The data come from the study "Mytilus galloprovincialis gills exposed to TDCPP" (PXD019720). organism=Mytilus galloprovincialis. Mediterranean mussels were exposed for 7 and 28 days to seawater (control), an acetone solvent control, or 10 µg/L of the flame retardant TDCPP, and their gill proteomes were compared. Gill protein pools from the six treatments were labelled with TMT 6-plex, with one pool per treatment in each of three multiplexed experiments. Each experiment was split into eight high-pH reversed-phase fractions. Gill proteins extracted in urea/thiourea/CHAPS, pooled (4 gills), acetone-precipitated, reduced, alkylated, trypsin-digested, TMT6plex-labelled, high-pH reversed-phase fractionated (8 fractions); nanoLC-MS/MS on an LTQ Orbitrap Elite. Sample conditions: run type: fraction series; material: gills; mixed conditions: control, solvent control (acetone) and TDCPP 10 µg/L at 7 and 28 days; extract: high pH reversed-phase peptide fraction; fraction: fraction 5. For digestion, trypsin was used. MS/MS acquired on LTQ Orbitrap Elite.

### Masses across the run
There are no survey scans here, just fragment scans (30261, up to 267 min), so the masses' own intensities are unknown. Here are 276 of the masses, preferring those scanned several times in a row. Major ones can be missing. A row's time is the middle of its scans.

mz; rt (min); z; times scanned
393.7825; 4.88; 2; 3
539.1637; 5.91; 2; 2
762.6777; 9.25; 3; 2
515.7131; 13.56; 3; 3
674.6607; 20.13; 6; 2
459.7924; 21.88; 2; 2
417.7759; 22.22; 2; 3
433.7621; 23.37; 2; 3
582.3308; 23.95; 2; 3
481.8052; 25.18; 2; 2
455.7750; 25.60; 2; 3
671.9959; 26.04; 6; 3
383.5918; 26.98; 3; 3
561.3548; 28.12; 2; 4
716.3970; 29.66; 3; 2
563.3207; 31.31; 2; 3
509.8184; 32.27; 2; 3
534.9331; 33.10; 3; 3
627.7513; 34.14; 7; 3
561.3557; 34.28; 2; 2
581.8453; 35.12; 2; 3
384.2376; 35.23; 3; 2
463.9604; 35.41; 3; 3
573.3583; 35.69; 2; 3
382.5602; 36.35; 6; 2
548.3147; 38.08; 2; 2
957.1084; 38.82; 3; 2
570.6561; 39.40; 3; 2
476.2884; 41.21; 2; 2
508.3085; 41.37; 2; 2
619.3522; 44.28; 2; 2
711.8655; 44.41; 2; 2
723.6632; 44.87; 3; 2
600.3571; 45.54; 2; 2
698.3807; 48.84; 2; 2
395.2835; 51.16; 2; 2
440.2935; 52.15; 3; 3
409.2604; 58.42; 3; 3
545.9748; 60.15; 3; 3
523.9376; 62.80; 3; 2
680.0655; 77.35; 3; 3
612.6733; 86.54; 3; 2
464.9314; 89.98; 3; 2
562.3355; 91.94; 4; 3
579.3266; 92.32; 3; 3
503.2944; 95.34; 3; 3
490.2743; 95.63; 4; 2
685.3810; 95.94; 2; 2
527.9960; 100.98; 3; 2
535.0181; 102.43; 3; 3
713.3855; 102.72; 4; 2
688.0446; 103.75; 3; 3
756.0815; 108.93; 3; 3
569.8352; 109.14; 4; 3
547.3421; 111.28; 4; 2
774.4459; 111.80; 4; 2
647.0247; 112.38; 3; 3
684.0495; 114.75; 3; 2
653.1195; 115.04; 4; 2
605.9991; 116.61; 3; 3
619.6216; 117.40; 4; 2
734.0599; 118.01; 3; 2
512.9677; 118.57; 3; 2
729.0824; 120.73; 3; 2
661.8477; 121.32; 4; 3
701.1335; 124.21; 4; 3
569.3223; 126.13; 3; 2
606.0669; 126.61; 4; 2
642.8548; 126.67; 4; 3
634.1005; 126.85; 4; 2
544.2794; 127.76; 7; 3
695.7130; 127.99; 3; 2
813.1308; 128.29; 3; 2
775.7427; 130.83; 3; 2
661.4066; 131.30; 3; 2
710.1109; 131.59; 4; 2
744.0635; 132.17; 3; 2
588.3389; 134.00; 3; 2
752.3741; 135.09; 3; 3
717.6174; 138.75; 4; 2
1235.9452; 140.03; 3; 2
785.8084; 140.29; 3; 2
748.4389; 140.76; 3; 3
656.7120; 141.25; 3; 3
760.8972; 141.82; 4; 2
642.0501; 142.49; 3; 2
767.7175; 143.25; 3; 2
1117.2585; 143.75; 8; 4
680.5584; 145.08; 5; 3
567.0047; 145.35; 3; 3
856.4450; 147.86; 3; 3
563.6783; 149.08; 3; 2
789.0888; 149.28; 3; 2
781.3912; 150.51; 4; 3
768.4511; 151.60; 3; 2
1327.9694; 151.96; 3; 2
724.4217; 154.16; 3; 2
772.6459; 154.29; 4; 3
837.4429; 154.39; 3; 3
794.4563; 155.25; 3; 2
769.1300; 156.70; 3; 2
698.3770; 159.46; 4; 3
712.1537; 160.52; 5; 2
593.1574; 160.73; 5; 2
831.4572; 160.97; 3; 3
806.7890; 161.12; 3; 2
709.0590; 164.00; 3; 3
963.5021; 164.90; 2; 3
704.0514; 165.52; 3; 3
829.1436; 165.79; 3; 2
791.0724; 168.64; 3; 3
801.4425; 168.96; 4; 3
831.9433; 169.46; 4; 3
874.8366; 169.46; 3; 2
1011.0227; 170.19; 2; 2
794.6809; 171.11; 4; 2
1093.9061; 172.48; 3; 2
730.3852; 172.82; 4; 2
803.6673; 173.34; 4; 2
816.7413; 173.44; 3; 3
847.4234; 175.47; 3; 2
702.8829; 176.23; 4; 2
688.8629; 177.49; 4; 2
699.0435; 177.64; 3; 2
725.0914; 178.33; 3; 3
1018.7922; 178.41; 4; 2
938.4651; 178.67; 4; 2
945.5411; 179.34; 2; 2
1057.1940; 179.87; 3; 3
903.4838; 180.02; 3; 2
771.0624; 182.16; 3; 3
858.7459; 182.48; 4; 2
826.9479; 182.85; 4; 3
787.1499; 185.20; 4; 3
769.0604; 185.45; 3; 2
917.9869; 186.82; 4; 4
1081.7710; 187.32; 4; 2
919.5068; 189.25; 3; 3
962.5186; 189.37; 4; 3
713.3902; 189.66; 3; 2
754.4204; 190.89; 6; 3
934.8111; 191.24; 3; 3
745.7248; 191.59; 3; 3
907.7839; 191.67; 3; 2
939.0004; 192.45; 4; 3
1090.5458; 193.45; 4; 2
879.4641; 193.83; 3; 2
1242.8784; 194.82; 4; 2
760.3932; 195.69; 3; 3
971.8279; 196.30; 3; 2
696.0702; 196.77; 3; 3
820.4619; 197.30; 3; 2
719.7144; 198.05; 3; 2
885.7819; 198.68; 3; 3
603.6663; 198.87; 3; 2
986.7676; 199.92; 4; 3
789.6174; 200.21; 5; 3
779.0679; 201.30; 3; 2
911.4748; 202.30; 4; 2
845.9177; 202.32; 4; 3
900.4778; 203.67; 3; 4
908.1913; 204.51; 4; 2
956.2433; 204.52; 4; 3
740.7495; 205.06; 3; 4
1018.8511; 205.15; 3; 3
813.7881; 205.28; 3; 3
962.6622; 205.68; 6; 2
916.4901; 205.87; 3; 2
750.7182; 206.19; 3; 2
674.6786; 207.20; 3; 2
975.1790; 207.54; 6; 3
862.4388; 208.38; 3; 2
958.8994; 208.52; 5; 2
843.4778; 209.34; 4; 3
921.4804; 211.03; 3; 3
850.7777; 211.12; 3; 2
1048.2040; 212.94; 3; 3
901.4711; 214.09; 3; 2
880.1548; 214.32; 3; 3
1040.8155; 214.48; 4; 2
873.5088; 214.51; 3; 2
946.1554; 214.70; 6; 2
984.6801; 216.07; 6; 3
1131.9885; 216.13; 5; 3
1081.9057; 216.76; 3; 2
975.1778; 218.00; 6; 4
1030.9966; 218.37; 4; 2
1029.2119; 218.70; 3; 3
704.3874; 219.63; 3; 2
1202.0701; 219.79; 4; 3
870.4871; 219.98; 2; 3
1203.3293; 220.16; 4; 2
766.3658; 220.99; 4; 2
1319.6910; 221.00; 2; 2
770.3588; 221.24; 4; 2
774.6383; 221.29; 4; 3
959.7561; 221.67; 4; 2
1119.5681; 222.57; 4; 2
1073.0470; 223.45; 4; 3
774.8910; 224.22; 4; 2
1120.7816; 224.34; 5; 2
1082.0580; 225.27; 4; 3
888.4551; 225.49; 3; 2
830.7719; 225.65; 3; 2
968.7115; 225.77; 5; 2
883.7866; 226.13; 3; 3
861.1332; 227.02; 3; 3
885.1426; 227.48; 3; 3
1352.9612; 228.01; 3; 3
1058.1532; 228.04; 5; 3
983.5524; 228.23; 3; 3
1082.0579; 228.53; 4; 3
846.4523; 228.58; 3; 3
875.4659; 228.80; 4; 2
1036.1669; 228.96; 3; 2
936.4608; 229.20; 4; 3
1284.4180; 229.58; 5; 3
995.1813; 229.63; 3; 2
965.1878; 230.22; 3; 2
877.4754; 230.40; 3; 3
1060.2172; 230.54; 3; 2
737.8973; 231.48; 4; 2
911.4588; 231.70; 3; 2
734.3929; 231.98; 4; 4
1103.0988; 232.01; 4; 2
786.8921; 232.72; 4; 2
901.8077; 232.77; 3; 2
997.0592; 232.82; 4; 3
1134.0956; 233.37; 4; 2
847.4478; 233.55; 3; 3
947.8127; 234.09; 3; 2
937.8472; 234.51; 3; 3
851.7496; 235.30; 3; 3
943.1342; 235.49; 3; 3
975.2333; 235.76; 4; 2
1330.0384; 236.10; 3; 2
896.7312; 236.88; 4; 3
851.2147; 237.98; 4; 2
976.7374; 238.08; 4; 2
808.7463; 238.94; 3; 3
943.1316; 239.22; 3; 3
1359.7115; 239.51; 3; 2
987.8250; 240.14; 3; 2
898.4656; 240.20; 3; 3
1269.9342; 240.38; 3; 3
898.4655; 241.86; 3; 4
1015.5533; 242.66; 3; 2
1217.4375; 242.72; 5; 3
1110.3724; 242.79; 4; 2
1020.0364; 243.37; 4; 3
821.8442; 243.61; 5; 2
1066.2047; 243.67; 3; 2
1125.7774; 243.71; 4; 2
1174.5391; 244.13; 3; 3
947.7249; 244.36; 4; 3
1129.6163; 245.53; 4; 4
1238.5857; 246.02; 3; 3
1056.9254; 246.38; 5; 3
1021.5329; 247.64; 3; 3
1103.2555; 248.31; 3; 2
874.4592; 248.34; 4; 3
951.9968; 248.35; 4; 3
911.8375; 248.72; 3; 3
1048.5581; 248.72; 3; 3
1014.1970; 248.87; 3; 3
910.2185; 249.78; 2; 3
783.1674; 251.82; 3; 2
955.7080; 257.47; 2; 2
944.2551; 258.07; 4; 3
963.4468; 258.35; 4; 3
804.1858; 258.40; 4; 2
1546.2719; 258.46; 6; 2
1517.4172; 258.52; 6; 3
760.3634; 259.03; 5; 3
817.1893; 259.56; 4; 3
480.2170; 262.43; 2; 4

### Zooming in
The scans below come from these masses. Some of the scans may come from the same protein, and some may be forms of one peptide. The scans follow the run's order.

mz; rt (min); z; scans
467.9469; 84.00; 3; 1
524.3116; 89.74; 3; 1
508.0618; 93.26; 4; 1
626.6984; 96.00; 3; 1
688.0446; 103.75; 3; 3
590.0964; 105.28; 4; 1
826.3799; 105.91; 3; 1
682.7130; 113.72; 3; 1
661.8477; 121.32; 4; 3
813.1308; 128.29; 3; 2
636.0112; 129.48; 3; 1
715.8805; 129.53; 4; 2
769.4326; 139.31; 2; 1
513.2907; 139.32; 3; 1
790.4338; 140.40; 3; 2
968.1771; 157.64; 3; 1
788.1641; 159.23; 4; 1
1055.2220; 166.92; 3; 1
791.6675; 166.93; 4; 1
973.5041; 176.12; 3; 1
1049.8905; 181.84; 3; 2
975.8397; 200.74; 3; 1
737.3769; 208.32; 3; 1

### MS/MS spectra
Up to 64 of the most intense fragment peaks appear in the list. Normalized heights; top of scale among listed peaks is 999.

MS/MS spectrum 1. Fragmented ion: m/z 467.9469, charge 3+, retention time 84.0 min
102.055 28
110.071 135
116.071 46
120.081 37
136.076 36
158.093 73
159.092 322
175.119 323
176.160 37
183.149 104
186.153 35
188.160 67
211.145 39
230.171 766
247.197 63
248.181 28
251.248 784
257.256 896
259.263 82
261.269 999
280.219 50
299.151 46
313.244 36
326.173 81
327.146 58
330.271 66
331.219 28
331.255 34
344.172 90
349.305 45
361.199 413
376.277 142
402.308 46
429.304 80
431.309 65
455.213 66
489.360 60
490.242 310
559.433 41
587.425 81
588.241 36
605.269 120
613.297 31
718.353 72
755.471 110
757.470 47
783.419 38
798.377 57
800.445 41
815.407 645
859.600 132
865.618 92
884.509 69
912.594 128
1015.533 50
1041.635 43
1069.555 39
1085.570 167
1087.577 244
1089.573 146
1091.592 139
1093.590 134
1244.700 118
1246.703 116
Shortlist:
1. [TMT6plex]-K[TMT6plex]PIDEWR (confidence 99%)
Protein: Melanoma-associated antigen p97 (MGAL_10B061956, A0A8B6ENF7)
Peak identities: 175.119 [y1]; 361.199 [y2]; 490.242 [y3]; 605.269 [y4]; 718.353 [y5]; 815.407 [y6]; 587.425 [b1]; 912.594 [b4]; 1041.635 [b5]; 158.093 [y1-NH3]; 344.172 [y2-NH3]; 588.241 [y4-NH3]; 798.377 [y6-NH3]; 559.433 [a1]; 326.173 [PID internal]; 455.213 [PIDE internal]; 102.055 [imm. E]; 159.092 [imm. W]; 230.171 [whole tag]

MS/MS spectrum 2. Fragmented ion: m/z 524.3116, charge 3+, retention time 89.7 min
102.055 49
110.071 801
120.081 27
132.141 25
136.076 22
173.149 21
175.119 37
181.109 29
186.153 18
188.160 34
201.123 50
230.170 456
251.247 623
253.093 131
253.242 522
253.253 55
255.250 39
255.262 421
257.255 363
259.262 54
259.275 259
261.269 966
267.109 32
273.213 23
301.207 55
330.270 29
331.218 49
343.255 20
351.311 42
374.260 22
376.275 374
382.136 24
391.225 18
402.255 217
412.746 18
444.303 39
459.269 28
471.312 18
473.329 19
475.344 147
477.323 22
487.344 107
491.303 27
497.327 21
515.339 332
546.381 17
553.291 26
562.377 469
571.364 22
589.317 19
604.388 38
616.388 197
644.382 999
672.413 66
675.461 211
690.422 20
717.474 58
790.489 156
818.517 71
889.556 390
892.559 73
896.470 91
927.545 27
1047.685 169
Shortlist:
1. [TMT6plex]-ATLEHDISVK[TMT6plex] (confidence 99%)
Protein: Tektin (MGAL_10B037938, A0A8B6HQ37)
Peak identities: 376.275 [y1]; 475.344 [y2]; 562.377 [y3]; 675.461 [y4]; 790.489 [y5]; 927.545 [y6]; 301.207 [b1]; 402.255 [b2]; 515.339 [b3]; 644.382 [b4]; 391.225 [b5++]; 896.470 [b6]; 497.327 [b3-H2O]; 273.213 [a1]; 374.260 [a2]; 487.344 [a3]; 616.388 [a4]; 201.123 [IS internal]; 253.093 [HD internal]; 267.109 [EH internal]; 382.136 [EHD internal]; 102.055 [imm. E]; 110.071 [imm. H]; 230.170 [whole tag]

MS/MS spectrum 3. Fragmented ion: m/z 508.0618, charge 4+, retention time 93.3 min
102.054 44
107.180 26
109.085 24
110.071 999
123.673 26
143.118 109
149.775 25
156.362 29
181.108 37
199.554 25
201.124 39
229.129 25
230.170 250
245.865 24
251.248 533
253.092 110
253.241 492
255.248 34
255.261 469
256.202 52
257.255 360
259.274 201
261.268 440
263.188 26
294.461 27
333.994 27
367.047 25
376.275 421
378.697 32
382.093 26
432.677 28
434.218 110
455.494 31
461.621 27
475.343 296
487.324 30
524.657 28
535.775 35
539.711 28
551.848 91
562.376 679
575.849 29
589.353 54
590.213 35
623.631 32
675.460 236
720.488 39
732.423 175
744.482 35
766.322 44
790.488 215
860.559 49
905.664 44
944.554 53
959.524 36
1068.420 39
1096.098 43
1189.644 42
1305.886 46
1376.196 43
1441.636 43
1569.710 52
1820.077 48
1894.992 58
Compared with scan 2, the neutral mass is about 458.31 Da heavier. Shared peaks include scan 2's y1, y2, y3, y4 and y5. Moved by the same mass: that scan's b2 to 860.559 (b4 here).
Shortlist:
1. [TMT6plex]-TK[TMT6plex]ATLEHDISVK[TMT6plex] (confidence 99%)
Protein: Tektin (MGAL_10B037938, A0A8B6HQ37)
Peak identities: 376.275 [y1]; 475.343 [y2]; 562.376 [y3]; 675.460 [y4]; 790.488 [y5]; 860.559 [b4]; 487.324 [b5++]; 551.848 [b6++]; 102.054 [imm. E]; 110.071 [imm. H]; 230.170 [whole tag]

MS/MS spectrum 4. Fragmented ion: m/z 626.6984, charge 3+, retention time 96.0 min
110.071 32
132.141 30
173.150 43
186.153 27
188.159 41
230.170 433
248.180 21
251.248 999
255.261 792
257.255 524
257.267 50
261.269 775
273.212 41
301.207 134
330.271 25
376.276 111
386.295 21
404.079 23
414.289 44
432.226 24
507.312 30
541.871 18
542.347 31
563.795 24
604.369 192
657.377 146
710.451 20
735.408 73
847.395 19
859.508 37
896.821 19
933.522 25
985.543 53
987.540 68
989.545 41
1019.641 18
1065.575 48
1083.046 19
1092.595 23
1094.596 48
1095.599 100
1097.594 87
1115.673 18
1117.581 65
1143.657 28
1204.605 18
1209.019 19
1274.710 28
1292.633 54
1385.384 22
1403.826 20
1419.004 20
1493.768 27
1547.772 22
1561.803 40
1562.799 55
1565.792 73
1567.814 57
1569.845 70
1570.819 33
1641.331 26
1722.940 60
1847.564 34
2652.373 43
Shortlist:
1. [TMT6plex]-AIQDK[TMT6plex]EMPMK[TMT6plex] (confidence 90%)
Protein: Tektin (MGAL_10B037938, A0A8B6HQ37)
Peak identities: 376.276 [y1]; 507.312 [y2]; 604.369 [y3]; 735.408 [y4]; 301.207 [b1]; 414.289 [b2]; 542.347 [b3]; 657.377 [b4]; 1143.657 [b6]; 1274.710 [b7]; 273.212 [a1]; 386.295 [a2]; 1115.673 [a6]; 230.170 [whole tag]

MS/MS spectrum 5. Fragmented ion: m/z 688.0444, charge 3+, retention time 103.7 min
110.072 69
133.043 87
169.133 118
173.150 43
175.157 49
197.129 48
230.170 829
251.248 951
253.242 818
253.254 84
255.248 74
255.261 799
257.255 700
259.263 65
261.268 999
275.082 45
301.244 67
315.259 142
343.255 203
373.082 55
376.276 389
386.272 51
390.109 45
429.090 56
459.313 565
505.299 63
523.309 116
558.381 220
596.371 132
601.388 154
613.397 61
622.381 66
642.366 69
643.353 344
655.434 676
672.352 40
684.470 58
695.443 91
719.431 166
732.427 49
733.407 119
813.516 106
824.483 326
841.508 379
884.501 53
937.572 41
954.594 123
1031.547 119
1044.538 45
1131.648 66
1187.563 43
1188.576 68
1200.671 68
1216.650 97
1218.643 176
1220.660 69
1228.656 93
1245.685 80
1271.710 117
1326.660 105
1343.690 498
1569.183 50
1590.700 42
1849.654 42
Shortlist:
1. [TMT6plex]-RINVELC[Carbamidomethyl]NDPVM[Oxidation]K[TMT6plex] (confidence 99%)
Protein: Tektin (MGAL_10B037938, A0A8B6HQ37)
Peak identities: 376.276 [y1]; 523.309 [y2]; 622.381 [y3]; 719.431 [y4]; 386.272 [b1]; 613.397 [b3]; 841.508 [b5]; 954.594 [b6]; 1228.656 [b8]; 1343.690 [b9]; 672.352 [b9++]; 459.313 [y2-CH4SO]; 505.299 [y2-H2O]; 558.381 [y3-CH4SO]; 655.434 [y4-CH4SO]; 884.501 [y6-CH4SO]; 1044.538 [y7-CH4SO]; 596.371 [b3-NH3]; 695.443 [b4-NH3]; 824.483 [b5-NH3]; 937.572 [b6-NH3]; 1326.660 [b9-NH3]; 813.516 [a5]; 1200.671 [a8]; 390.109 [C[Carbamidomethyl]ND internal]; 133.043 [imm. C(cam)]; 230.170 [whole tag]

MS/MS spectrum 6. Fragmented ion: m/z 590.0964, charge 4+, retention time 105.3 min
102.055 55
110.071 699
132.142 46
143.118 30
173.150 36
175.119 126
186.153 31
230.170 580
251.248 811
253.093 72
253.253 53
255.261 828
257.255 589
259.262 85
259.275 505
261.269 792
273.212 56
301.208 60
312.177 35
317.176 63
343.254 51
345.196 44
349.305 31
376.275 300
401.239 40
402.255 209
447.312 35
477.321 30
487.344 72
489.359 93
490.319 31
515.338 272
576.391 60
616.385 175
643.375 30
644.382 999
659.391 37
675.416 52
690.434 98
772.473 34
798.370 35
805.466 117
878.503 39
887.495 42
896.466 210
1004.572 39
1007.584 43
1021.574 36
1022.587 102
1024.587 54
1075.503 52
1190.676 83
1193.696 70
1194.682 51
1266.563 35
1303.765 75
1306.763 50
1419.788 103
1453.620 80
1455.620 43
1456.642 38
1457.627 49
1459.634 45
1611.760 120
Compared with scan 2, this peptide measures about 786.44 Da heavier. Recurring here: that scan's b1, b2, b3, b4, b6 and y1.
Shortlist:
1. [TMT6plex]-ATLEHDISVK[TMT6plex]DNSLK[TMT6plex] (confidence 99%)
Protein: Tektin (MGAL_10B037938, A0A8B6HQ37)
Peak identities: 376.275 [y1]; 489.359 [y2]; 576.391 [y3]; 690.434 [y4]; 805.466 [y5]; 301.208 [b1]; 402.255 [b2]; 515.338 [b3]; 644.382 [b4]; 896.466 [b6]; 273.212 [a1]; 487.344 [a3]; 616.385 [a4]; 659.391 [SVK[TMT6plex]D internal]; 102.055 [imm. E]; 110.071 [imm. H]; 230.170 [whole tag]

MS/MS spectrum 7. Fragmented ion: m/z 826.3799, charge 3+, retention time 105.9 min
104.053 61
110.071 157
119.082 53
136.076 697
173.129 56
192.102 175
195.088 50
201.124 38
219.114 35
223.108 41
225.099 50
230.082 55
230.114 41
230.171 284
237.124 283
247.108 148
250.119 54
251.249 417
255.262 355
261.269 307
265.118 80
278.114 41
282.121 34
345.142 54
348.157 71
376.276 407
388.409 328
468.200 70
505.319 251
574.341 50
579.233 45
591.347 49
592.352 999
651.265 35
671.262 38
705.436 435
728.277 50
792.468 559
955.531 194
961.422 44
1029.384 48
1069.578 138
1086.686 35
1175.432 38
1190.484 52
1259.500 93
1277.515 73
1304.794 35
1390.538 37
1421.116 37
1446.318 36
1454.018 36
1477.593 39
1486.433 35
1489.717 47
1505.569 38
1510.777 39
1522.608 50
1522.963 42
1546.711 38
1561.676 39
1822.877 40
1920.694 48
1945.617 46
Shortlist:
1. YTTQDWGHSNSMNYSLSEK[TMT6plex] (confidence 99%)
Protein: Tektin (MGAL_10B037938, A0A8B6HQ37)
Peak identities: 376.276 [y1]; 505.319 [y2]; 592.352 [y3]; 705.436 [y4]; 792.468 [y5]; 955.531 [y6]; 1069.578 [y7]; 265.118 [b2]; 1190.484 [b10]; 1277.515 [b11]; 1522.608 [b13]; 574.341 [y3-H2O]; 247.108 [b2-H2O]; 348.157 [b3-H2O]; 1259.500 [b11-H2O]; 1390.538 [b12-H2O]; 1505.569 [b13-NH3]; 237.124 [a2]; 173.129 [SL-CO internal]; 195.088 [GH internal]; 201.124 [SL internal]; 225.099 [HS internal]; 230.114 [TQ internal]; 250.119 [NY-CO internal]; 278.114 [NY internal]; 282.121 [GHS internal]; 345.142 [TQD internal]; 468.200 [WGHS internal]; 104.053 [imm. M]; 110.071 [imm. H]; 136.076 [imm. Y]; 230.171 [whole tag]

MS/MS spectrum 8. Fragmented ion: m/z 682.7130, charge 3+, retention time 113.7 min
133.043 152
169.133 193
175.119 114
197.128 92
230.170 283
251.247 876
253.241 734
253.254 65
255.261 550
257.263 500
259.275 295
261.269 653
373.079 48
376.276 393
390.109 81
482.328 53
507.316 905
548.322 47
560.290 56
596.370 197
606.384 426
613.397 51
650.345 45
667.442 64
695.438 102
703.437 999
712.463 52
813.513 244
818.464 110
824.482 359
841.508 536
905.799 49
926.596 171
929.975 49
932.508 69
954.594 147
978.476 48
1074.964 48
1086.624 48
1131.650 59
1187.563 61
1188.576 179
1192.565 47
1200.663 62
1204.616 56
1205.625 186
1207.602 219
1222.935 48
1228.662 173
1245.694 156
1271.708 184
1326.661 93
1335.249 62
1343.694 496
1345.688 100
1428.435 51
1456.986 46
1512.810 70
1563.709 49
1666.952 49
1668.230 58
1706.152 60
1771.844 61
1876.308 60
Relative to scan 5, this peptide measures about 15.99 Da lighter. The peaks in common include scan 5's b3, b5, b6, b8, b9 and y1. Moved by the same mass: that scan's y2 to 507.316, y3 to 606.384, y4 to 703.437.
Shortlist:
1. [TMT6plex]-RINVELC[Carbamidomethyl]NDPVMK[TMT6plex] (confidence 99%)
Protein: Tektin (MGAL_10B037938, A0A8B6HQ37)
Peak identities: 376.276 [y1]; 507.316 [y2]; 606.384 [y3]; 703.437 [y4]; 818.464 [y5]; 932.508 [y6]; 1205.625 [y8]; 613.397 [b3]; 712.463 [b4]; 841.508 [b5]; 954.594 [b6]; 1228.662 [b8]; 1343.694 [b9]; 482.328 [b2-NH3]; 596.370 [b3-NH3]; 695.438 [b4-NH3]; 824.482 [b5-NH3]; 1326.661 [b9-NH3]; 813.513 [a5]; 926.596 [a6]; 169.133 [PV-CO internal]; 197.128 [PV internal]; 390.109 [C[Carbamidomethyl]ND internal]; 133.043 [imm. C(cam)]; 230.170 [whole tag]

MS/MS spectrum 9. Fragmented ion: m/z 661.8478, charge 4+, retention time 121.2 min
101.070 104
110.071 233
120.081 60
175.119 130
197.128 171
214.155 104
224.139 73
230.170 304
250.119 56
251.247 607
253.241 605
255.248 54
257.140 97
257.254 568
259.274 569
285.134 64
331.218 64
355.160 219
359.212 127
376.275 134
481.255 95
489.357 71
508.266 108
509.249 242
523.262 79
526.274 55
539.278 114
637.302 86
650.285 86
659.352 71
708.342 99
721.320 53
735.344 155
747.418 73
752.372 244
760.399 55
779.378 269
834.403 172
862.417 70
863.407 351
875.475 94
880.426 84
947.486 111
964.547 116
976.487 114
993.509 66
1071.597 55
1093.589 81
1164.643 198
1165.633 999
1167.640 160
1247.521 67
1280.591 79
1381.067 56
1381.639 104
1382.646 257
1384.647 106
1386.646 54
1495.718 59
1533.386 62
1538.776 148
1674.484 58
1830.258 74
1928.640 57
Shortlist:
1. QLFHPEQLITGK[TMT6plex]EDAANNYAR (confidence 99%)
Protein: Tubulin alpha chain (MGAL_10B003789, A0A8B6G8A7)
Peak identities: 175.119 [y1]; 523.262 [y4]; 637.302 [y5]; 708.342 [y6]; 779.378 [y7]; 1538.776 [y12]; 526.274 [b4]; 752.372 [b6]; 880.426 [b7]; 993.509 [b8]; 224.139 [b2-H2O]; 508.266 [b4-H2O]; 509.249 [b4-NH3]; 735.344 [b6-NH3]; 862.417 [b7-H2O]; 863.407 [b7-NH3]; 976.487 [b8-NH3]; 101.070 [a1]; 214.155 [a2]; 355.160 [PEQ internal]; 659.352 [GK[TMT6plex]ED internal]; 110.071 [imm. H]; 120.081 [imm. F]; 230.170 [whole tag]

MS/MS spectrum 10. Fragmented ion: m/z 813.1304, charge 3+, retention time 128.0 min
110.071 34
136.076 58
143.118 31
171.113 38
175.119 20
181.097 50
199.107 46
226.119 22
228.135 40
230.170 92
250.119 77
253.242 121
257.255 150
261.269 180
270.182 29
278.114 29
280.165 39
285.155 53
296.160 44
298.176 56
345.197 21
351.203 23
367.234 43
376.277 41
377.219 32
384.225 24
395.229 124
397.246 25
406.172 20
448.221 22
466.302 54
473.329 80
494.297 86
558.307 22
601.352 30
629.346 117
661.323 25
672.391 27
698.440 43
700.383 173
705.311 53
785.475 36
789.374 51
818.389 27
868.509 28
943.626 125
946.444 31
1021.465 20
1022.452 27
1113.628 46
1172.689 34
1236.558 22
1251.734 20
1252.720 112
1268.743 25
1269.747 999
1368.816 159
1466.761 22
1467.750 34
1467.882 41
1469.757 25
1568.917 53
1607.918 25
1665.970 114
Shortlist:
1. VGINYQPPTVVPGGDLAK[TMT6plex]VQR (confidence 99%)
Protein: Tubulin alpha chain (MGAL_10B003789, A0A8B6G8A7)
Peak identities: 175.119 [y1]; 943.626 [y6]; 1172.689 [y9]; 1269.747 [y10]; 1368.816 [y11]; 1467.882 [y12]; 1568.917 [y13]; 1665.970 [y14]; 270.182 [b3]; 384.225 [b4]; 1251.734 [y10-H2O]; 1252.720 [y10-NH3]; 143.118 [GI-CO internal]; 171.113 [GI internal]; 181.097 [PT-H2O internal]; 199.107 [PT internal]; 226.119 [QP internal]; 228.135 [IN internal]; 250.119 [NY-CO internal]; 278.114 [NY internal]; 280.165 [PTV-H2O internal]; 285.155 [GIN internal]; 296.160 [PPT internal]; 298.176 [PTV internal]; 395.229 [PPTV internal]; 397.246 [PTVV internal]; 406.172 [NYQ internal]; 448.221 [GINY internal]; 494.297 [PPTVV internal]; 136.076 [imm. Y]; 230.170 [whole tag]

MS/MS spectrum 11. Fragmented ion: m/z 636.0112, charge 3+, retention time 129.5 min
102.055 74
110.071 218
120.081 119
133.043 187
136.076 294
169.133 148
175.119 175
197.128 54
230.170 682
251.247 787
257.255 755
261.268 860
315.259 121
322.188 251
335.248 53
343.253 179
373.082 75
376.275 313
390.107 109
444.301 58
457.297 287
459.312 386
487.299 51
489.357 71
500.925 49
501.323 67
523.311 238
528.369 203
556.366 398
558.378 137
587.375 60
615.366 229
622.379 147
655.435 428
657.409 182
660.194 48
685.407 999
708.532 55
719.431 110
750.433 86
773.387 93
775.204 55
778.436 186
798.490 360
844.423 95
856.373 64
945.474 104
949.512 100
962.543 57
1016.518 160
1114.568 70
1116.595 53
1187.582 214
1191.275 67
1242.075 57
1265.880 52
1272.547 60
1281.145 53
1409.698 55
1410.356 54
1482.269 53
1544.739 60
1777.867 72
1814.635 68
Compared with scan 5, this peptide measures about 156.10 Da lighter. Shared peaks include that scan's y1, y2, y3 and y4. Shifted by that mass: that scan's b3 to 457.297 (b2 here), b5 to 685.407 (b4 here), b6 to 798.490 (b5 here), b9 to 1187.582 (b8 here).
Shortlist:
1. [TMT6plex]-INVELC[Carbamidomethyl]NDPVM[Oxidation]K[TMT6plex] (confidence 99%)
Protein: Tektin (MGAL_10B037938, A0A8B6HQ37)
Peak identities: 376.275 [y1]; 523.311 [y2]; 622.379 [y3]; 719.431 [y4]; 343.253 [b1]; 457.297 [b2]; 556.366 [b3]; 685.407 [b4]; 798.490 [b5]; 1187.582 [b8]; 459.312 [y2-CH4SO]; 558.378 [y3-CH4SO]; 655.435 [y4-CH4SO]; 773.387 [y11-H2O++]; 315.259 [a1]; 528.369 [a3]; 657.409 [a4]; 390.107 [C[Carbamidomethyl]ND internal]; 102.055 [imm. E]; 133.043 [imm. C(cam)]; 230.170 [whole tag]

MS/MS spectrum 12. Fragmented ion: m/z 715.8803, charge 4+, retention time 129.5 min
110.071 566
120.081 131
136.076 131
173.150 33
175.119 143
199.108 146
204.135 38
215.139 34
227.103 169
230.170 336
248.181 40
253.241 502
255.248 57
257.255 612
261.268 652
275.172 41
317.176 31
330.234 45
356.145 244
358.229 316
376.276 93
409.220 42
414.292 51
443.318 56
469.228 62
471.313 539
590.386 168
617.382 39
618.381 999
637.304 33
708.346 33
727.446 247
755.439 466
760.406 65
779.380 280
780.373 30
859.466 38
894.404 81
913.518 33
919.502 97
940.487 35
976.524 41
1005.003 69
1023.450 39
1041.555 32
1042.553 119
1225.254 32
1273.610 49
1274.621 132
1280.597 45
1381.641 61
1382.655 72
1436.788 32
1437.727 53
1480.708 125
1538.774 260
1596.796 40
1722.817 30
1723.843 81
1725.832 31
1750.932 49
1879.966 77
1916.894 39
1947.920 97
Shortlist:
1. [TMT6plex]-QLFHPEQLVTGK[TMT6plex]EDAANNYAR via the M+1 peak (confidence 90%)
Protein: a variant or close relative of Tubulin alpha chain (MGAL_10B003789, A0A8B6G8A7)
Peak identities: 175.119 [y1]; 409.220 [y3]; 637.304 [y5]; 708.346 [y6]; 779.380 [y7]; 894.404 [y8]; 1023.450 [y9]; 1437.727 [y11]; 1538.774 [y12]; 1750.932 [y14]; 358.229 [b1]; 471.313 [b2]; 618.381 [b3]; 755.439 [b4]; 330.234 [a1]; 443.318 [a2]; 590.386 [a3]; 727.446 [a4]; 199.108 [PE-CO internal]; 227.103 [PE internal]; 110.071 [imm. H]; 120.081 [imm. F]; 136.076 [imm. Y]; 230.170 [whole tag]

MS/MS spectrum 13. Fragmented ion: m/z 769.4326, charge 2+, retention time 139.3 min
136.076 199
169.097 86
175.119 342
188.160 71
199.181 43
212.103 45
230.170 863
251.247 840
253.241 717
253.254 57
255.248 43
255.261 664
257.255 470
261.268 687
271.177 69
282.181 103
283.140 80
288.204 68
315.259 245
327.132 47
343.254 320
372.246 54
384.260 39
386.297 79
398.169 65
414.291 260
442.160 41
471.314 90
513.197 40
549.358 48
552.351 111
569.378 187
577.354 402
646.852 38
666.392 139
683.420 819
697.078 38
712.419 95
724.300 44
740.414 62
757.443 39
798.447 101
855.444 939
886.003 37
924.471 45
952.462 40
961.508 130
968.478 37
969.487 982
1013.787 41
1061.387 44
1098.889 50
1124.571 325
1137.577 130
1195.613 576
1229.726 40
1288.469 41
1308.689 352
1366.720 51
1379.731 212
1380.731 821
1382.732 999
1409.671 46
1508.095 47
Shortlist:
1. [TMT6plex]-LAYYDNPAILR (confidence 99%)
Protein: Tektin (MGAL_10B037938, A0A8B6HQ37)
Peak identities: 175.119 [y1]; 288.204 [y2]; 569.378 [y5]; 683.420 [y6]; 798.447 [y7]; 961.508 [y8]; 1124.571 [y9]; 1195.613 [y10]; 343.254 [b1]; 414.291 [b2]; 577.354 [b3]; 740.414 [b4]; 855.444 [b5]; 969.487 [b6]; 1137.577 [b8]; 271.177 [y2-NH3]; 384.260 [y3-NH3]; 552.351 [y5-NH3]; 666.392 [y6-NH3]; 952.462 [b6-NH3]; 315.259 [a1]; 386.297 [a2]; 549.358 [a3]; 712.419 [a4]; 169.097 [PA internal]; 212.103 [NP internal]; 282.181 [PAI internal]; 283.140 [NPA internal]; 327.132 [YY internal]; 398.169 [AYY internal]; 442.160 [YYD internal]; 513.197 [AYYD internal]; 136.076 [imm. Y]; 230.170 [whole tag]

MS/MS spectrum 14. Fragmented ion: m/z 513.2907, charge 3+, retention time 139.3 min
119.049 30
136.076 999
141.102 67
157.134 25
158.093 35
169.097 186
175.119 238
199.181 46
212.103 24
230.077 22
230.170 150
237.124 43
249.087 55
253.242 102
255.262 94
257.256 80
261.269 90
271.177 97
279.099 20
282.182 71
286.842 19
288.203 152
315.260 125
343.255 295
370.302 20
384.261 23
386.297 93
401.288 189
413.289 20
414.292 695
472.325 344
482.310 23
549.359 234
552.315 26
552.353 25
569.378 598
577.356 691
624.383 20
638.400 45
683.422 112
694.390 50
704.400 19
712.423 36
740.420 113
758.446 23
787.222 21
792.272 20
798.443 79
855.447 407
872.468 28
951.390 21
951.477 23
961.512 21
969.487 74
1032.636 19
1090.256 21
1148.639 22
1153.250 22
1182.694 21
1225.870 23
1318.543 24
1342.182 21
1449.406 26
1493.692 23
Same neutral mass as scan 13, at another charge and at about the same time. Shared peaks include that scan's b5, b6, y1, y2, y5, y6, y7 and y8.
Shortlist:
1. [TMT6plex]-LAYYDNPAILR (confidence 99%)
Protein: Tektin (MGAL_10B037938, A0A8B6HQ37)
Peak identities: 175.119 [y1]; 288.203 [y2]; 401.288 [y3]; 472.325 [y4]; 569.378 [y5]; 683.422 [y6]; 798.443 [y7]; 961.512 [y8]; 343.255 [b1]; 414.292 [b2]; 577.356 [b3]; 740.420 [b4]; 855.447 [b5]; 969.487 [b6]; 158.093 [y1-NH3]; 271.177 [y2-NH3]; 384.261 [y3-NH3]; 552.353 [y5-NH3]; 951.477 [b6-H2O]; 315.260 [a1]; 386.297 [a2]; 549.359 [a3]; 712.423 [a4]; 141.102 [PA-CO internal]; 169.097 [PA internal]; 212.103 [NP internal]; 230.077 [DN internal]; 279.099 [YD internal]; 282.182 [PAI internal]; 136.076 [imm. Y]; 230.170 [whole tag]

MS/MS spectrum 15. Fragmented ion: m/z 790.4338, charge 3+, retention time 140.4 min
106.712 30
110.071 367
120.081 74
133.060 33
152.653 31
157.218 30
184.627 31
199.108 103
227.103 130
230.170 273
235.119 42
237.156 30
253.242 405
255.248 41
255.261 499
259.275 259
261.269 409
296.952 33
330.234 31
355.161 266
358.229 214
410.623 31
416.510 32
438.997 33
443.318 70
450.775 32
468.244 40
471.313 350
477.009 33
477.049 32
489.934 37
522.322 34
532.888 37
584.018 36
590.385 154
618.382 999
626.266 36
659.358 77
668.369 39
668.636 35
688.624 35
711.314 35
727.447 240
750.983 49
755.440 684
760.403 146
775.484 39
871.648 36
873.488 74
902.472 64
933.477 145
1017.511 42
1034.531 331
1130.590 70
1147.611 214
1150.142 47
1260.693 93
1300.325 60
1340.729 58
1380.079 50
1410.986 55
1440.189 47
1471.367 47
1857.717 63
Shortlist:
1. [TMT6plex]-QLFHPEQLITGK[TMT6plex]EDAAN (confidence 99%)
Protein: Tubulin alpha chain (MGAL_10B003789, A0A8B6G8A7)
Peak identities: 133.060 [y1]; 933.477 [y7]; 1034.531 [y8]; 1147.611 [y9]; 1260.693 [y10]; 358.229 [b1]; 471.313 [b2]; 618.382 [b3]; 755.440 [b4]; 1017.511 [y8-NH3]; 1130.590 [y9-NH3]; 330.234 [a1]; 443.318 [a2]; 590.385 [a3]; 727.447 [a4]; 199.108 [PE-CO internal]; 227.103 [PE internal]; 235.119 [HP internal]; 355.161 [PEQ internal]; 468.244 [PEQL internal]; 659.358 [GK[TMT6plex]ED internal]; 110.071 [imm. H]; 120.081 [imm. F]; 230.170 [whole tag]

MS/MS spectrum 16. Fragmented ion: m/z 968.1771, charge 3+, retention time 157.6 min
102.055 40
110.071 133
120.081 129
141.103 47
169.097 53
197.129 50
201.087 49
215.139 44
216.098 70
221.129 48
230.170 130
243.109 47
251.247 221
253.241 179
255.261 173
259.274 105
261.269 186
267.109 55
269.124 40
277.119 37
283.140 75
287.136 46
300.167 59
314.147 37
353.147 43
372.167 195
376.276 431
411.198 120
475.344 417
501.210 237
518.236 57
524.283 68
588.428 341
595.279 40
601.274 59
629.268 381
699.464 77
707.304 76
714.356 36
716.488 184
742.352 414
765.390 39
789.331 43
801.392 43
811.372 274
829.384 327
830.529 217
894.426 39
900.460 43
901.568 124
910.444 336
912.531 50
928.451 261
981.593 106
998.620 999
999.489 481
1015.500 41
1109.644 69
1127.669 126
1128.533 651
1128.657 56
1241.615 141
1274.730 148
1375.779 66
Shortlist:
1. AYHEQLSVAEITNATFEPANQLVK[TMT6plex] (confidence 99%)
Protein: a variant or close relative of Tubulin alpha chain (MGAL_10B003789, A0A8B6G8A7)
Peak identities: 376.276 [y1]; 475.344 [y2]; 588.428 [y3]; 716.488 [y4]; 830.529 [y5]; 901.568 [y6]; 998.620 [y7]; 1127.669 [y8]; 1274.730 [y9]; 1375.779 [y10]; 372.167 [b3]; 501.210 [b4]; 629.268 [b5]; 742.352 [b6]; 829.384 [b7]; 928.451 [b8]; 999.489 [b9]; 1128.533 [b10]; 1241.615 [b11]; 699.464 [y4-NH3]; 981.593 [y7-NH3]; 1109.644 [y8-H2O]; 811.372 [b7-H2O]; 910.444 [b8-H2O]; 601.274 [a5]; 714.356 [a6]; 801.392 [a7]; 900.460 [a8]; 141.103 [PA-CO internal]; 169.097 [PA internal]; 197.129 [IT-H2O internal]; 201.087 [AE internal]; 215.139 [IT internal]; 216.098 [TN internal]; 243.109 [NQ internal]; 267.109 [HE internal]; 269.124 [TNA-H2O internal]; 277.119 [FE internal]; 283.140 [PAN internal]; 287.136 [TNA internal]; 314.147 [ANQ internal]; 411.198 [PANQ internal]; 524.283 [PANQL internal]; 102.055 [imm. E]; 110.071 [imm. H]; 120.081 [imm. F]; 230.170 [whole tag]

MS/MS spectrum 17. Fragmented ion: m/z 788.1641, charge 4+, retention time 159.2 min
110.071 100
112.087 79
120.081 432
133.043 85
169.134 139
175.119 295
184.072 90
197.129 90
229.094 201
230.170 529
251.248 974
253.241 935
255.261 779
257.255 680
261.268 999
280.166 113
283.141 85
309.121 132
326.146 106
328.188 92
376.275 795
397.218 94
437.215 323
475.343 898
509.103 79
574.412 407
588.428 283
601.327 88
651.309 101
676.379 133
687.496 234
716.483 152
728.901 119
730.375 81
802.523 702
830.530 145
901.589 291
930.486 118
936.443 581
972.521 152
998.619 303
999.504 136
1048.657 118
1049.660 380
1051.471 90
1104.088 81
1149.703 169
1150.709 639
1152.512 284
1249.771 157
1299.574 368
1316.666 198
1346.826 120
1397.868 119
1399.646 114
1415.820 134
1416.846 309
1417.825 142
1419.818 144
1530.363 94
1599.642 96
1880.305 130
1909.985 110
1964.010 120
Shortlist:
1. [TMT6plex]-AYHESLSVAEITNAC[Carbamidomethyl]FEPANQLVK[TMT6plex] (confidence 90%)
Protein: a variant or close relative of Tubulin alpha chain (MGAL_10B003789, A0A8B6G8A7)
Peak identities: 376.275 [y1]; 475.343 [y2]; 588.428 [y3]; 716.483 [y4]; 830.530 [y5]; 998.619 [y7]; 601.327 [b3]; 730.375 [b4]; 930.486 [b6]; 1316.666 [b10]; 999.504 [b7-H2O]; 283.141 [PAN internal]; 110.071 [imm. H]; 120.081 [imm. F]; 133.043 [imm. C(cam)]; 230.170 [whole tag]

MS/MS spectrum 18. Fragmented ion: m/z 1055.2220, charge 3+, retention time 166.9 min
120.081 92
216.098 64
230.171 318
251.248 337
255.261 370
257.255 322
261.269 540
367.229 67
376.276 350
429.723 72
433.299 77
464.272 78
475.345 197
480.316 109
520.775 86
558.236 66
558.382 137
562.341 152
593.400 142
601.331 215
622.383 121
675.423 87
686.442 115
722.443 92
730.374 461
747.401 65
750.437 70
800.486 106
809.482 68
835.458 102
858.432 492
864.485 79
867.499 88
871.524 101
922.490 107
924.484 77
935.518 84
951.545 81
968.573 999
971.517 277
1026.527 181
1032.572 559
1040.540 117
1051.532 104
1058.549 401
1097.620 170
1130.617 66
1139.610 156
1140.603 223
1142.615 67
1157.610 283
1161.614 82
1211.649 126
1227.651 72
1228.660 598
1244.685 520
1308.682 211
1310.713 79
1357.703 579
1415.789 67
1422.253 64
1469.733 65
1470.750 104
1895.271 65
Shortlist:
1. [TMT6plex]-AYHEQLSVAEITNAVFEPANQM[Oxidation]VK[TMT6plex] (confidence 99%)
Protein: a variant or close relative of Tubulin alpha chain (MGAL_10B003789, A0A8B6G8A7)
Peak identities: 376.276 [y1]; 475.345 [y2]; 622.383 [y3]; 750.437 [y4]; 864.485 [y5]; 935.518 [y6]; 1032.572 [y7]; 1161.614 [y8]; 1308.682 [y9]; 464.272 [b2]; 601.331 [b3]; 730.374 [b4]; 858.432 [b5]; 429.723 [b5++]; 971.517 [b6]; 1058.549 [b7]; 1157.610 [b8]; 1228.660 [b9]; 1357.703 [b10]; 558.382 [y3-CH4SO]; 686.442 [y4-CH4SO]; 800.486 [y5-CH4SO]; 871.524 [y6-CH4SO]; 968.573 [y7-CH4SO]; 1097.620 [y8-CH4SO]; 1244.685 [y9-CH4SO]; 1040.540 [b7-H2O]; 520.775 [b7-H2O++]; 1139.610 [b8-H2O]; 1140.603 [b8-NH3]; 216.098 [TN internal]; 558.236 [PANQM[Oxidation] internal]; 120.081 [imm. F]; 230.171 [whole tag]

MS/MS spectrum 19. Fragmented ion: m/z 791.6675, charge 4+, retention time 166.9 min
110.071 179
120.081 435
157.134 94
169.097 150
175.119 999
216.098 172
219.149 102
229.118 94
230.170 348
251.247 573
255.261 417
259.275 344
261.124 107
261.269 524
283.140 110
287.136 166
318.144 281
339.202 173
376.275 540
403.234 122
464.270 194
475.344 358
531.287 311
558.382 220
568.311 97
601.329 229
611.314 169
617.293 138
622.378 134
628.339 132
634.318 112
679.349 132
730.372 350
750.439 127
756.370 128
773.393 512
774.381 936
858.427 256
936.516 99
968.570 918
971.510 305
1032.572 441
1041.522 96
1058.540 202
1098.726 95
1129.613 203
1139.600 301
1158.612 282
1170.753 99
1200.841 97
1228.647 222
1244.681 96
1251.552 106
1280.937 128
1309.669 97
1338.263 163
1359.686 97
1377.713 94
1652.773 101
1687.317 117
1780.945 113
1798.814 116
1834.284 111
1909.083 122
The same neutral mass as scan 18, in a different charge state and at about the same time. The peaks in common include scan 18's b6, b7, b9, y1, y2, y3, y4 and y7.
Shortlist:
1. [TMT6plex]-AYHEQLSVAEITNAVFEPANQM[Oxidation]VK[TMT6plex] (confidence 99%)
Protein: a variant or close relative of Tubulin alpha chain (MGAL_10B003789, A0A8B6G8A7)
Peak identities: 376.275 [y1]; 475.344 [y2]; 622.378 [y3]; 750.439 [y4]; 1032.572 [y7]; 464.270 [b2]; 601.329 [b3]; 730.372 [b4]; 858.427 [b5]; 971.510 [b6]; 1058.540 [b7]; 1228.647 [b9]; 679.349 [b10++]; 558.382 [y3-CH4SO]; 968.570 [y7-CH4SO]; 1244.681 [y9-CH4SO]; 1041.522 [b7-NH3]; 1139.600 [b8-H2O]; 283.140 [PAN internal]; 287.136 [TNA internal]; 110.071 [imm. H]; 120.081 [imm. F]; 230.170 [whole tag]

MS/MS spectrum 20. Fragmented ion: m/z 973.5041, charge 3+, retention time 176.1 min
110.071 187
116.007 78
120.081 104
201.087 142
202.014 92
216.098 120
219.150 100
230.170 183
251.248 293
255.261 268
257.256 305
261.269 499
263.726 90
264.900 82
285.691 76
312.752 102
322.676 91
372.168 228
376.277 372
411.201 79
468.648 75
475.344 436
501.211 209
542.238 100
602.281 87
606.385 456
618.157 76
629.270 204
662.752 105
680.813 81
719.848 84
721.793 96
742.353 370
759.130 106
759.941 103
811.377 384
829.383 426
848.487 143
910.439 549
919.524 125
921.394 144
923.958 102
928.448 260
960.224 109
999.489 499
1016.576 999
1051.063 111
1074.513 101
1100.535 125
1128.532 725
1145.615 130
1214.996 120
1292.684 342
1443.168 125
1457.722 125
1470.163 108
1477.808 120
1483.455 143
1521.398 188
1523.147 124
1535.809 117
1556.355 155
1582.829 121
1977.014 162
Shortlist:
1. AYHEQLSVAEITNAVFEPANQMVK[TMT6plex] (confidence 99%)
Protein: a variant or close relative of Tubulin alpha chain (MGAL_10B003789, A0A8B6G8A7)
Peak identities: 376.277 [y1]; 475.344 [y2]; 606.385 [y3]; 848.487 [y5]; 919.524 [y6]; 1016.576 [y7]; 1145.615 [y8]; 1292.684 [y9]; 372.168 [b3]; 501.211 [b4]; 629.270 [b5]; 742.353 [b6]; 829.383 [b7]; 928.448 [b8]; 999.489 [b9]; 1128.532 [b10]; 811.377 [b7-H2O]; 910.439 [b8-H2O]; 719.848 [b13-H2O++]; 1100.535 [a10]; 201.087 [AE internal]; 216.098 [TN internal]; 411.201 [PANQ internal]; 542.238 [PANQM internal]; 110.071 [imm. H]; 120.081 [imm. F]; 230.170 [whole tag]

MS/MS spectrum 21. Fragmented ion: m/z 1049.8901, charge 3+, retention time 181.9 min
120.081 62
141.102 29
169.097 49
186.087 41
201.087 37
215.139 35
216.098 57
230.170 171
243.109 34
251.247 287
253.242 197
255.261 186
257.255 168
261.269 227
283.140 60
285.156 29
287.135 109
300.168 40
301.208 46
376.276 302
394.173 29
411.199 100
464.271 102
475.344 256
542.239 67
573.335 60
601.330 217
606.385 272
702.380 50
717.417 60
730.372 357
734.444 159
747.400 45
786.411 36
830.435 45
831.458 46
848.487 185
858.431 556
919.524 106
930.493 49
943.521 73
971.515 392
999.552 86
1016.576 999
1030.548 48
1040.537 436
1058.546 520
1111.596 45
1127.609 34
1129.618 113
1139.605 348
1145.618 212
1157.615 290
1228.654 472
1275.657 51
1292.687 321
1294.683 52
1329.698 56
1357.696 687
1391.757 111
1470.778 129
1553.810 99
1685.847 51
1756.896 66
Relative to scan 20, the neutral mass is about 229.16 Da heavier. Shared peaks include scan 20's y1, y2, y3, y5, y6, y7, y8 and y9. Shifted by that mass: that scan's b3 to 601.330, b4 to 730.372, b5 to 858.431, b6 to 971.515, b7 to 1058.546.
Shortlist:
1. [TMT6plex]-AYHEQLSVAEITNAVFEPANQMVK[TMT6plex] (confidence 99%)
Protein: a variant or close relative of Tubulin alpha chain (MGAL_10B003789, A0A8B6G8A7)
Peak identities: 376.276 [y1]; 475.344 [y2]; 606.385 [y3]; 734.444 [y4]; 848.487 [y5]; 919.524 [y6]; 1016.576 [y7]; 1145.618 [y8]; 1292.687 [y9]; 1391.757 [y10]; 301.208 [b1]; 464.271 [b2]; 601.330 [b3]; 730.372 [b4]; 858.431 [b5]; 971.515 [b6]; 1058.546 [b7]; 1157.615 [b8]; 1228.654 [b9]; 1357.696 [b10]; 1470.778 [b11]; 786.411 [b12++]; 1756.896 [b14]; 717.417 [y4-NH3]; 831.458 [y5-NH3]; 999.552 [y7-NH3]; 1127.609 [y8-H2O]; 1275.657 [y9-NH3]; 830.435 [y13-H2O++]; 1040.537 [b7-H2O]; 1139.605 [b8-H2O]; 1553.810 [b12-H2O]; 573.335 [a3]; 702.380 [a4]; 943.521 [a6]; 1030.548 [a7]; 1129.618 [a8]; 1329.698 [a10]; 141.102 [PA-CO internal]; 169.097 [PA internal]; 186.087 [NA internal]; 201.087 [AE internal]; 215.139 [IT internal]; 216.098 [TN internal]; 243.109 [NQ internal]; 283.140 [PAN internal]; 285.156 [NAV internal]; 287.135 [TNA internal]; 411.199 [PANQ internal]; 542.239 [PANQM internal]; 120.081 [imm. F]; 230.170 [whole tag]

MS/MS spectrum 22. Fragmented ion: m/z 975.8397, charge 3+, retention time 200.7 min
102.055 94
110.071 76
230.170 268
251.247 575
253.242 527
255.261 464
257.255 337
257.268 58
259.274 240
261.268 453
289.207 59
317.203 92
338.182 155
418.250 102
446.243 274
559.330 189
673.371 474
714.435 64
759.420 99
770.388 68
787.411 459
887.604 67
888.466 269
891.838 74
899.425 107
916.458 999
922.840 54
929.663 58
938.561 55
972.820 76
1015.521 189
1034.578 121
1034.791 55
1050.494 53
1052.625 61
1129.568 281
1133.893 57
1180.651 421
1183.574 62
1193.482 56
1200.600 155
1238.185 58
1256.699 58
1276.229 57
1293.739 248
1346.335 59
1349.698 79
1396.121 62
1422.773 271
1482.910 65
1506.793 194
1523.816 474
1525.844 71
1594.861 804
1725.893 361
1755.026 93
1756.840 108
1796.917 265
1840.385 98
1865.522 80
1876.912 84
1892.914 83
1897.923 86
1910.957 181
Shortlist:
1. [TMT6plex]-SELNNEVNAMATEIENLK[TMT6plex]EYR (confidence 99%)
Protein: Tektin (MGAL_10B037938, A0A8B6HQ37)
Peak identities: 338.182 [y2]; 1180.651 [y7]; 1293.739 [y8]; 1422.773 [y9]; 1523.816 [y10]; 1594.861 [y11]; 1725.893 [y12]; 1796.917 [y13]; 1910.957 [y14]; 317.203 [b1]; 446.243 [b2]; 559.330 [b3]; 673.371 [b4]; 787.411 [b5]; 916.458 [b6]; 1015.521 [b7]; 1129.568 [b8]; 1200.600 [b9]; 1034.578 [y6-NH3]; 1506.793 [y10-NH3]; 770.388 [b5-NH3]; 899.425 [b6-NH3]; 1183.574 [b9-NH3]; 289.207 [a1]; 418.250 [a2]; 759.420 [a5]; 888.466 [a6]; 714.435 [ENLK[TMT6plex] internal]; 102.055 [imm. E]; 230.170 [whole tag]

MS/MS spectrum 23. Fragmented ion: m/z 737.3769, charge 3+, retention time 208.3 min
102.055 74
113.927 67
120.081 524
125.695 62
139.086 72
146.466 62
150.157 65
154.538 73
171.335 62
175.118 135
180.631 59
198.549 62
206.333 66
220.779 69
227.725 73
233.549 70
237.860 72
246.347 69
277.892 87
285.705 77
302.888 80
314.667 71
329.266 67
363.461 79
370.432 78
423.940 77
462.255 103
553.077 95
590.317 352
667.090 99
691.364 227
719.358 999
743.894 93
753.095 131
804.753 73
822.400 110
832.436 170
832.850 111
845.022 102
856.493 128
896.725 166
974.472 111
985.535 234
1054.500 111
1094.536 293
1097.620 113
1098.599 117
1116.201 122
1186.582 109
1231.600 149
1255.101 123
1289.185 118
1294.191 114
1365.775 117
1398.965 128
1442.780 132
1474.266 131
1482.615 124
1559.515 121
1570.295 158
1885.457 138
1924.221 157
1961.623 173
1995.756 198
Shortlist:
1. [TMT6plex]-TMQEIFDMENNINLLR (confidence 99%)
Protein: Tektin (MGAL_10B037938, A0A8B6HQ37)
Peak identities: 175.118 [y1]; 856.493 [y7]; 985.535 [y8]; 1231.600 [y10]; 462.255 [b2]; 590.317 [b3]; 719.358 [b4]; 832.436 [b5]; 1094.536 [b7]; 691.364 [a4]; 102.055 [imm. E]; 120.081 [imm. F]

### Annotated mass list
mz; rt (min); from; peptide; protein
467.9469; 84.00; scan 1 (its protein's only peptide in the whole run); [TMT6plex]-K[TMT6plex]PIDEWR; Melanoma-associated antigen p97 (A0A8B6ENF7) (rests on one peptide)
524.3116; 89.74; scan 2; [TMT6plex]-ATLEHDISVK[TMT6plex]; Tektin (A0A8B6HQ37)
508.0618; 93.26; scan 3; [TMT6plex]-TK[TMT6plex]ATLEHDISVK[TMT6plex]; Tektin (A0A8B6HQ37)
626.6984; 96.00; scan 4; [TMT6plex]-AIQDK[TMT6plex]EMPMK[TMT6plex]; Tektin (A0A8B6HQ37)
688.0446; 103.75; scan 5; [TMT6plex]-RINVELC[Carbamidomethyl]NDPVM[Oxidation]K[TMT6plex]; Tektin (A0A8B6HQ37)
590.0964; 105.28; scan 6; [TMT6plex]-ATLEHDISVK[TMT6plex]DNSLK[TMT6plex]; Tektin (A0A8B6HQ37)
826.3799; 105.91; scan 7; YTTQDWGHSNSMNYSLSEK[TMT6plex]; Tektin (A0A8B6HQ37)
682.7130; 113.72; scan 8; [TMT6plex]-RINVELC[Carbamidomethyl]NDPVMK[TMT6plex]; Tektin (A0A8B6HQ37)
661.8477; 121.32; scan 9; QLFHPEQLITGK[TMT6plex]EDAANNYAR; Tubulin alpha chain (A0A8B6G8A7)
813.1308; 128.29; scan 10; VGINYQPPTVVPGGDLAK[TMT6plex]VQR; Tubulin alpha chain (A0A8B6G8A7)
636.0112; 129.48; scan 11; [TMT6plex]-INVELC[Carbamidomethyl]NDPVM[Oxidation]K[TMT6plex]; Tektin (A0A8B6HQ37)
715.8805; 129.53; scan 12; [TMT6plex]-QLFHPEQLVTGK[TMT6plex]EDAANNYAR via the M+1 peak; a variant or close relative of Tubulin alpha chain (A0A8B6G8A7)
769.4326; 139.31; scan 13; [TMT6plex]-LAYYDNPAILR; Tektin (A0A8B6HQ37)
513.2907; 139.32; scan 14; [TMT6plex]-LAYYDNPAILR; Tektin (A0A8B6HQ37)
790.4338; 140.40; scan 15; [TMT6plex]-QLFHPEQLITGK[TMT6plex]EDAAN; Tubulin alpha chain (A0A8B6G8A7)
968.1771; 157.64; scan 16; AYHEQLSVAEITNATFEPANQLVK[TMT6plex]; a variant or close relative of Tubulin alpha chain (A0A8B6G8A7)
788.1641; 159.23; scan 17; [TMT6plex]-AYHESLSVAEITNAC[Carbamidomethyl]FEPANQLVK[TMT6plex]; a variant or close relative of Tubulin alpha chain (A0A8B6G8A7)
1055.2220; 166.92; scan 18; [TMT6plex]-AYHEQLSVAEITNAVFEPANQM[Oxidation]VK[TMT6plex]; a variant or close relative of Tubulin alpha chain (A0A8B6G8A7)
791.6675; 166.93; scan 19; [TMT6plex]-AYHEQLSVAEITNAVFEPANQM[Oxidation]VK[TMT6plex]; a variant or close relative of Tubulin alpha chain (A0A8B6G8A7)
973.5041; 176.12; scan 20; AYHEQLSVAEITNAVFEPANQMVK[TMT6plex]; a variant or close relative of Tubulin alpha chain (A0A8B6G8A7)
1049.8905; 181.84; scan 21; [TMT6plex]-AYHEQLSVAEITNAVFEPANQMVK[TMT6plex]; a variant or close relative of Tubulin alpha chain (A0A8B6G8A7)
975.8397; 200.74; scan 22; [TMT6plex]-SELNNEVNAMATEIENLK[TMT6plex]EYR; Tektin (A0A8B6HQ37)
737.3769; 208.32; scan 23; [TMT6plex]-TMQEIFDMENNINLLR; Tektin (A0A8B6HQ37)

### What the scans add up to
- Scans 2, 3, 4, 5, 6, 7, 8, 11, 13, 14, 22 and 23: 10 peptides of Tektin (MGAL_10B037938, A0A8B6HQ37). These scans cover residues 21-31, 88-106, 152-172, 362-377, 379-388, 400-412 and 445-461 of its 489 residues.
- Scans 9, 10, 12, 15, 16, 17, 18, 19, 20 and 21: 7 peptides of Tubulin alpha chain (MGAL_10B003789, A0A8B6G8A7) or of its close relatives.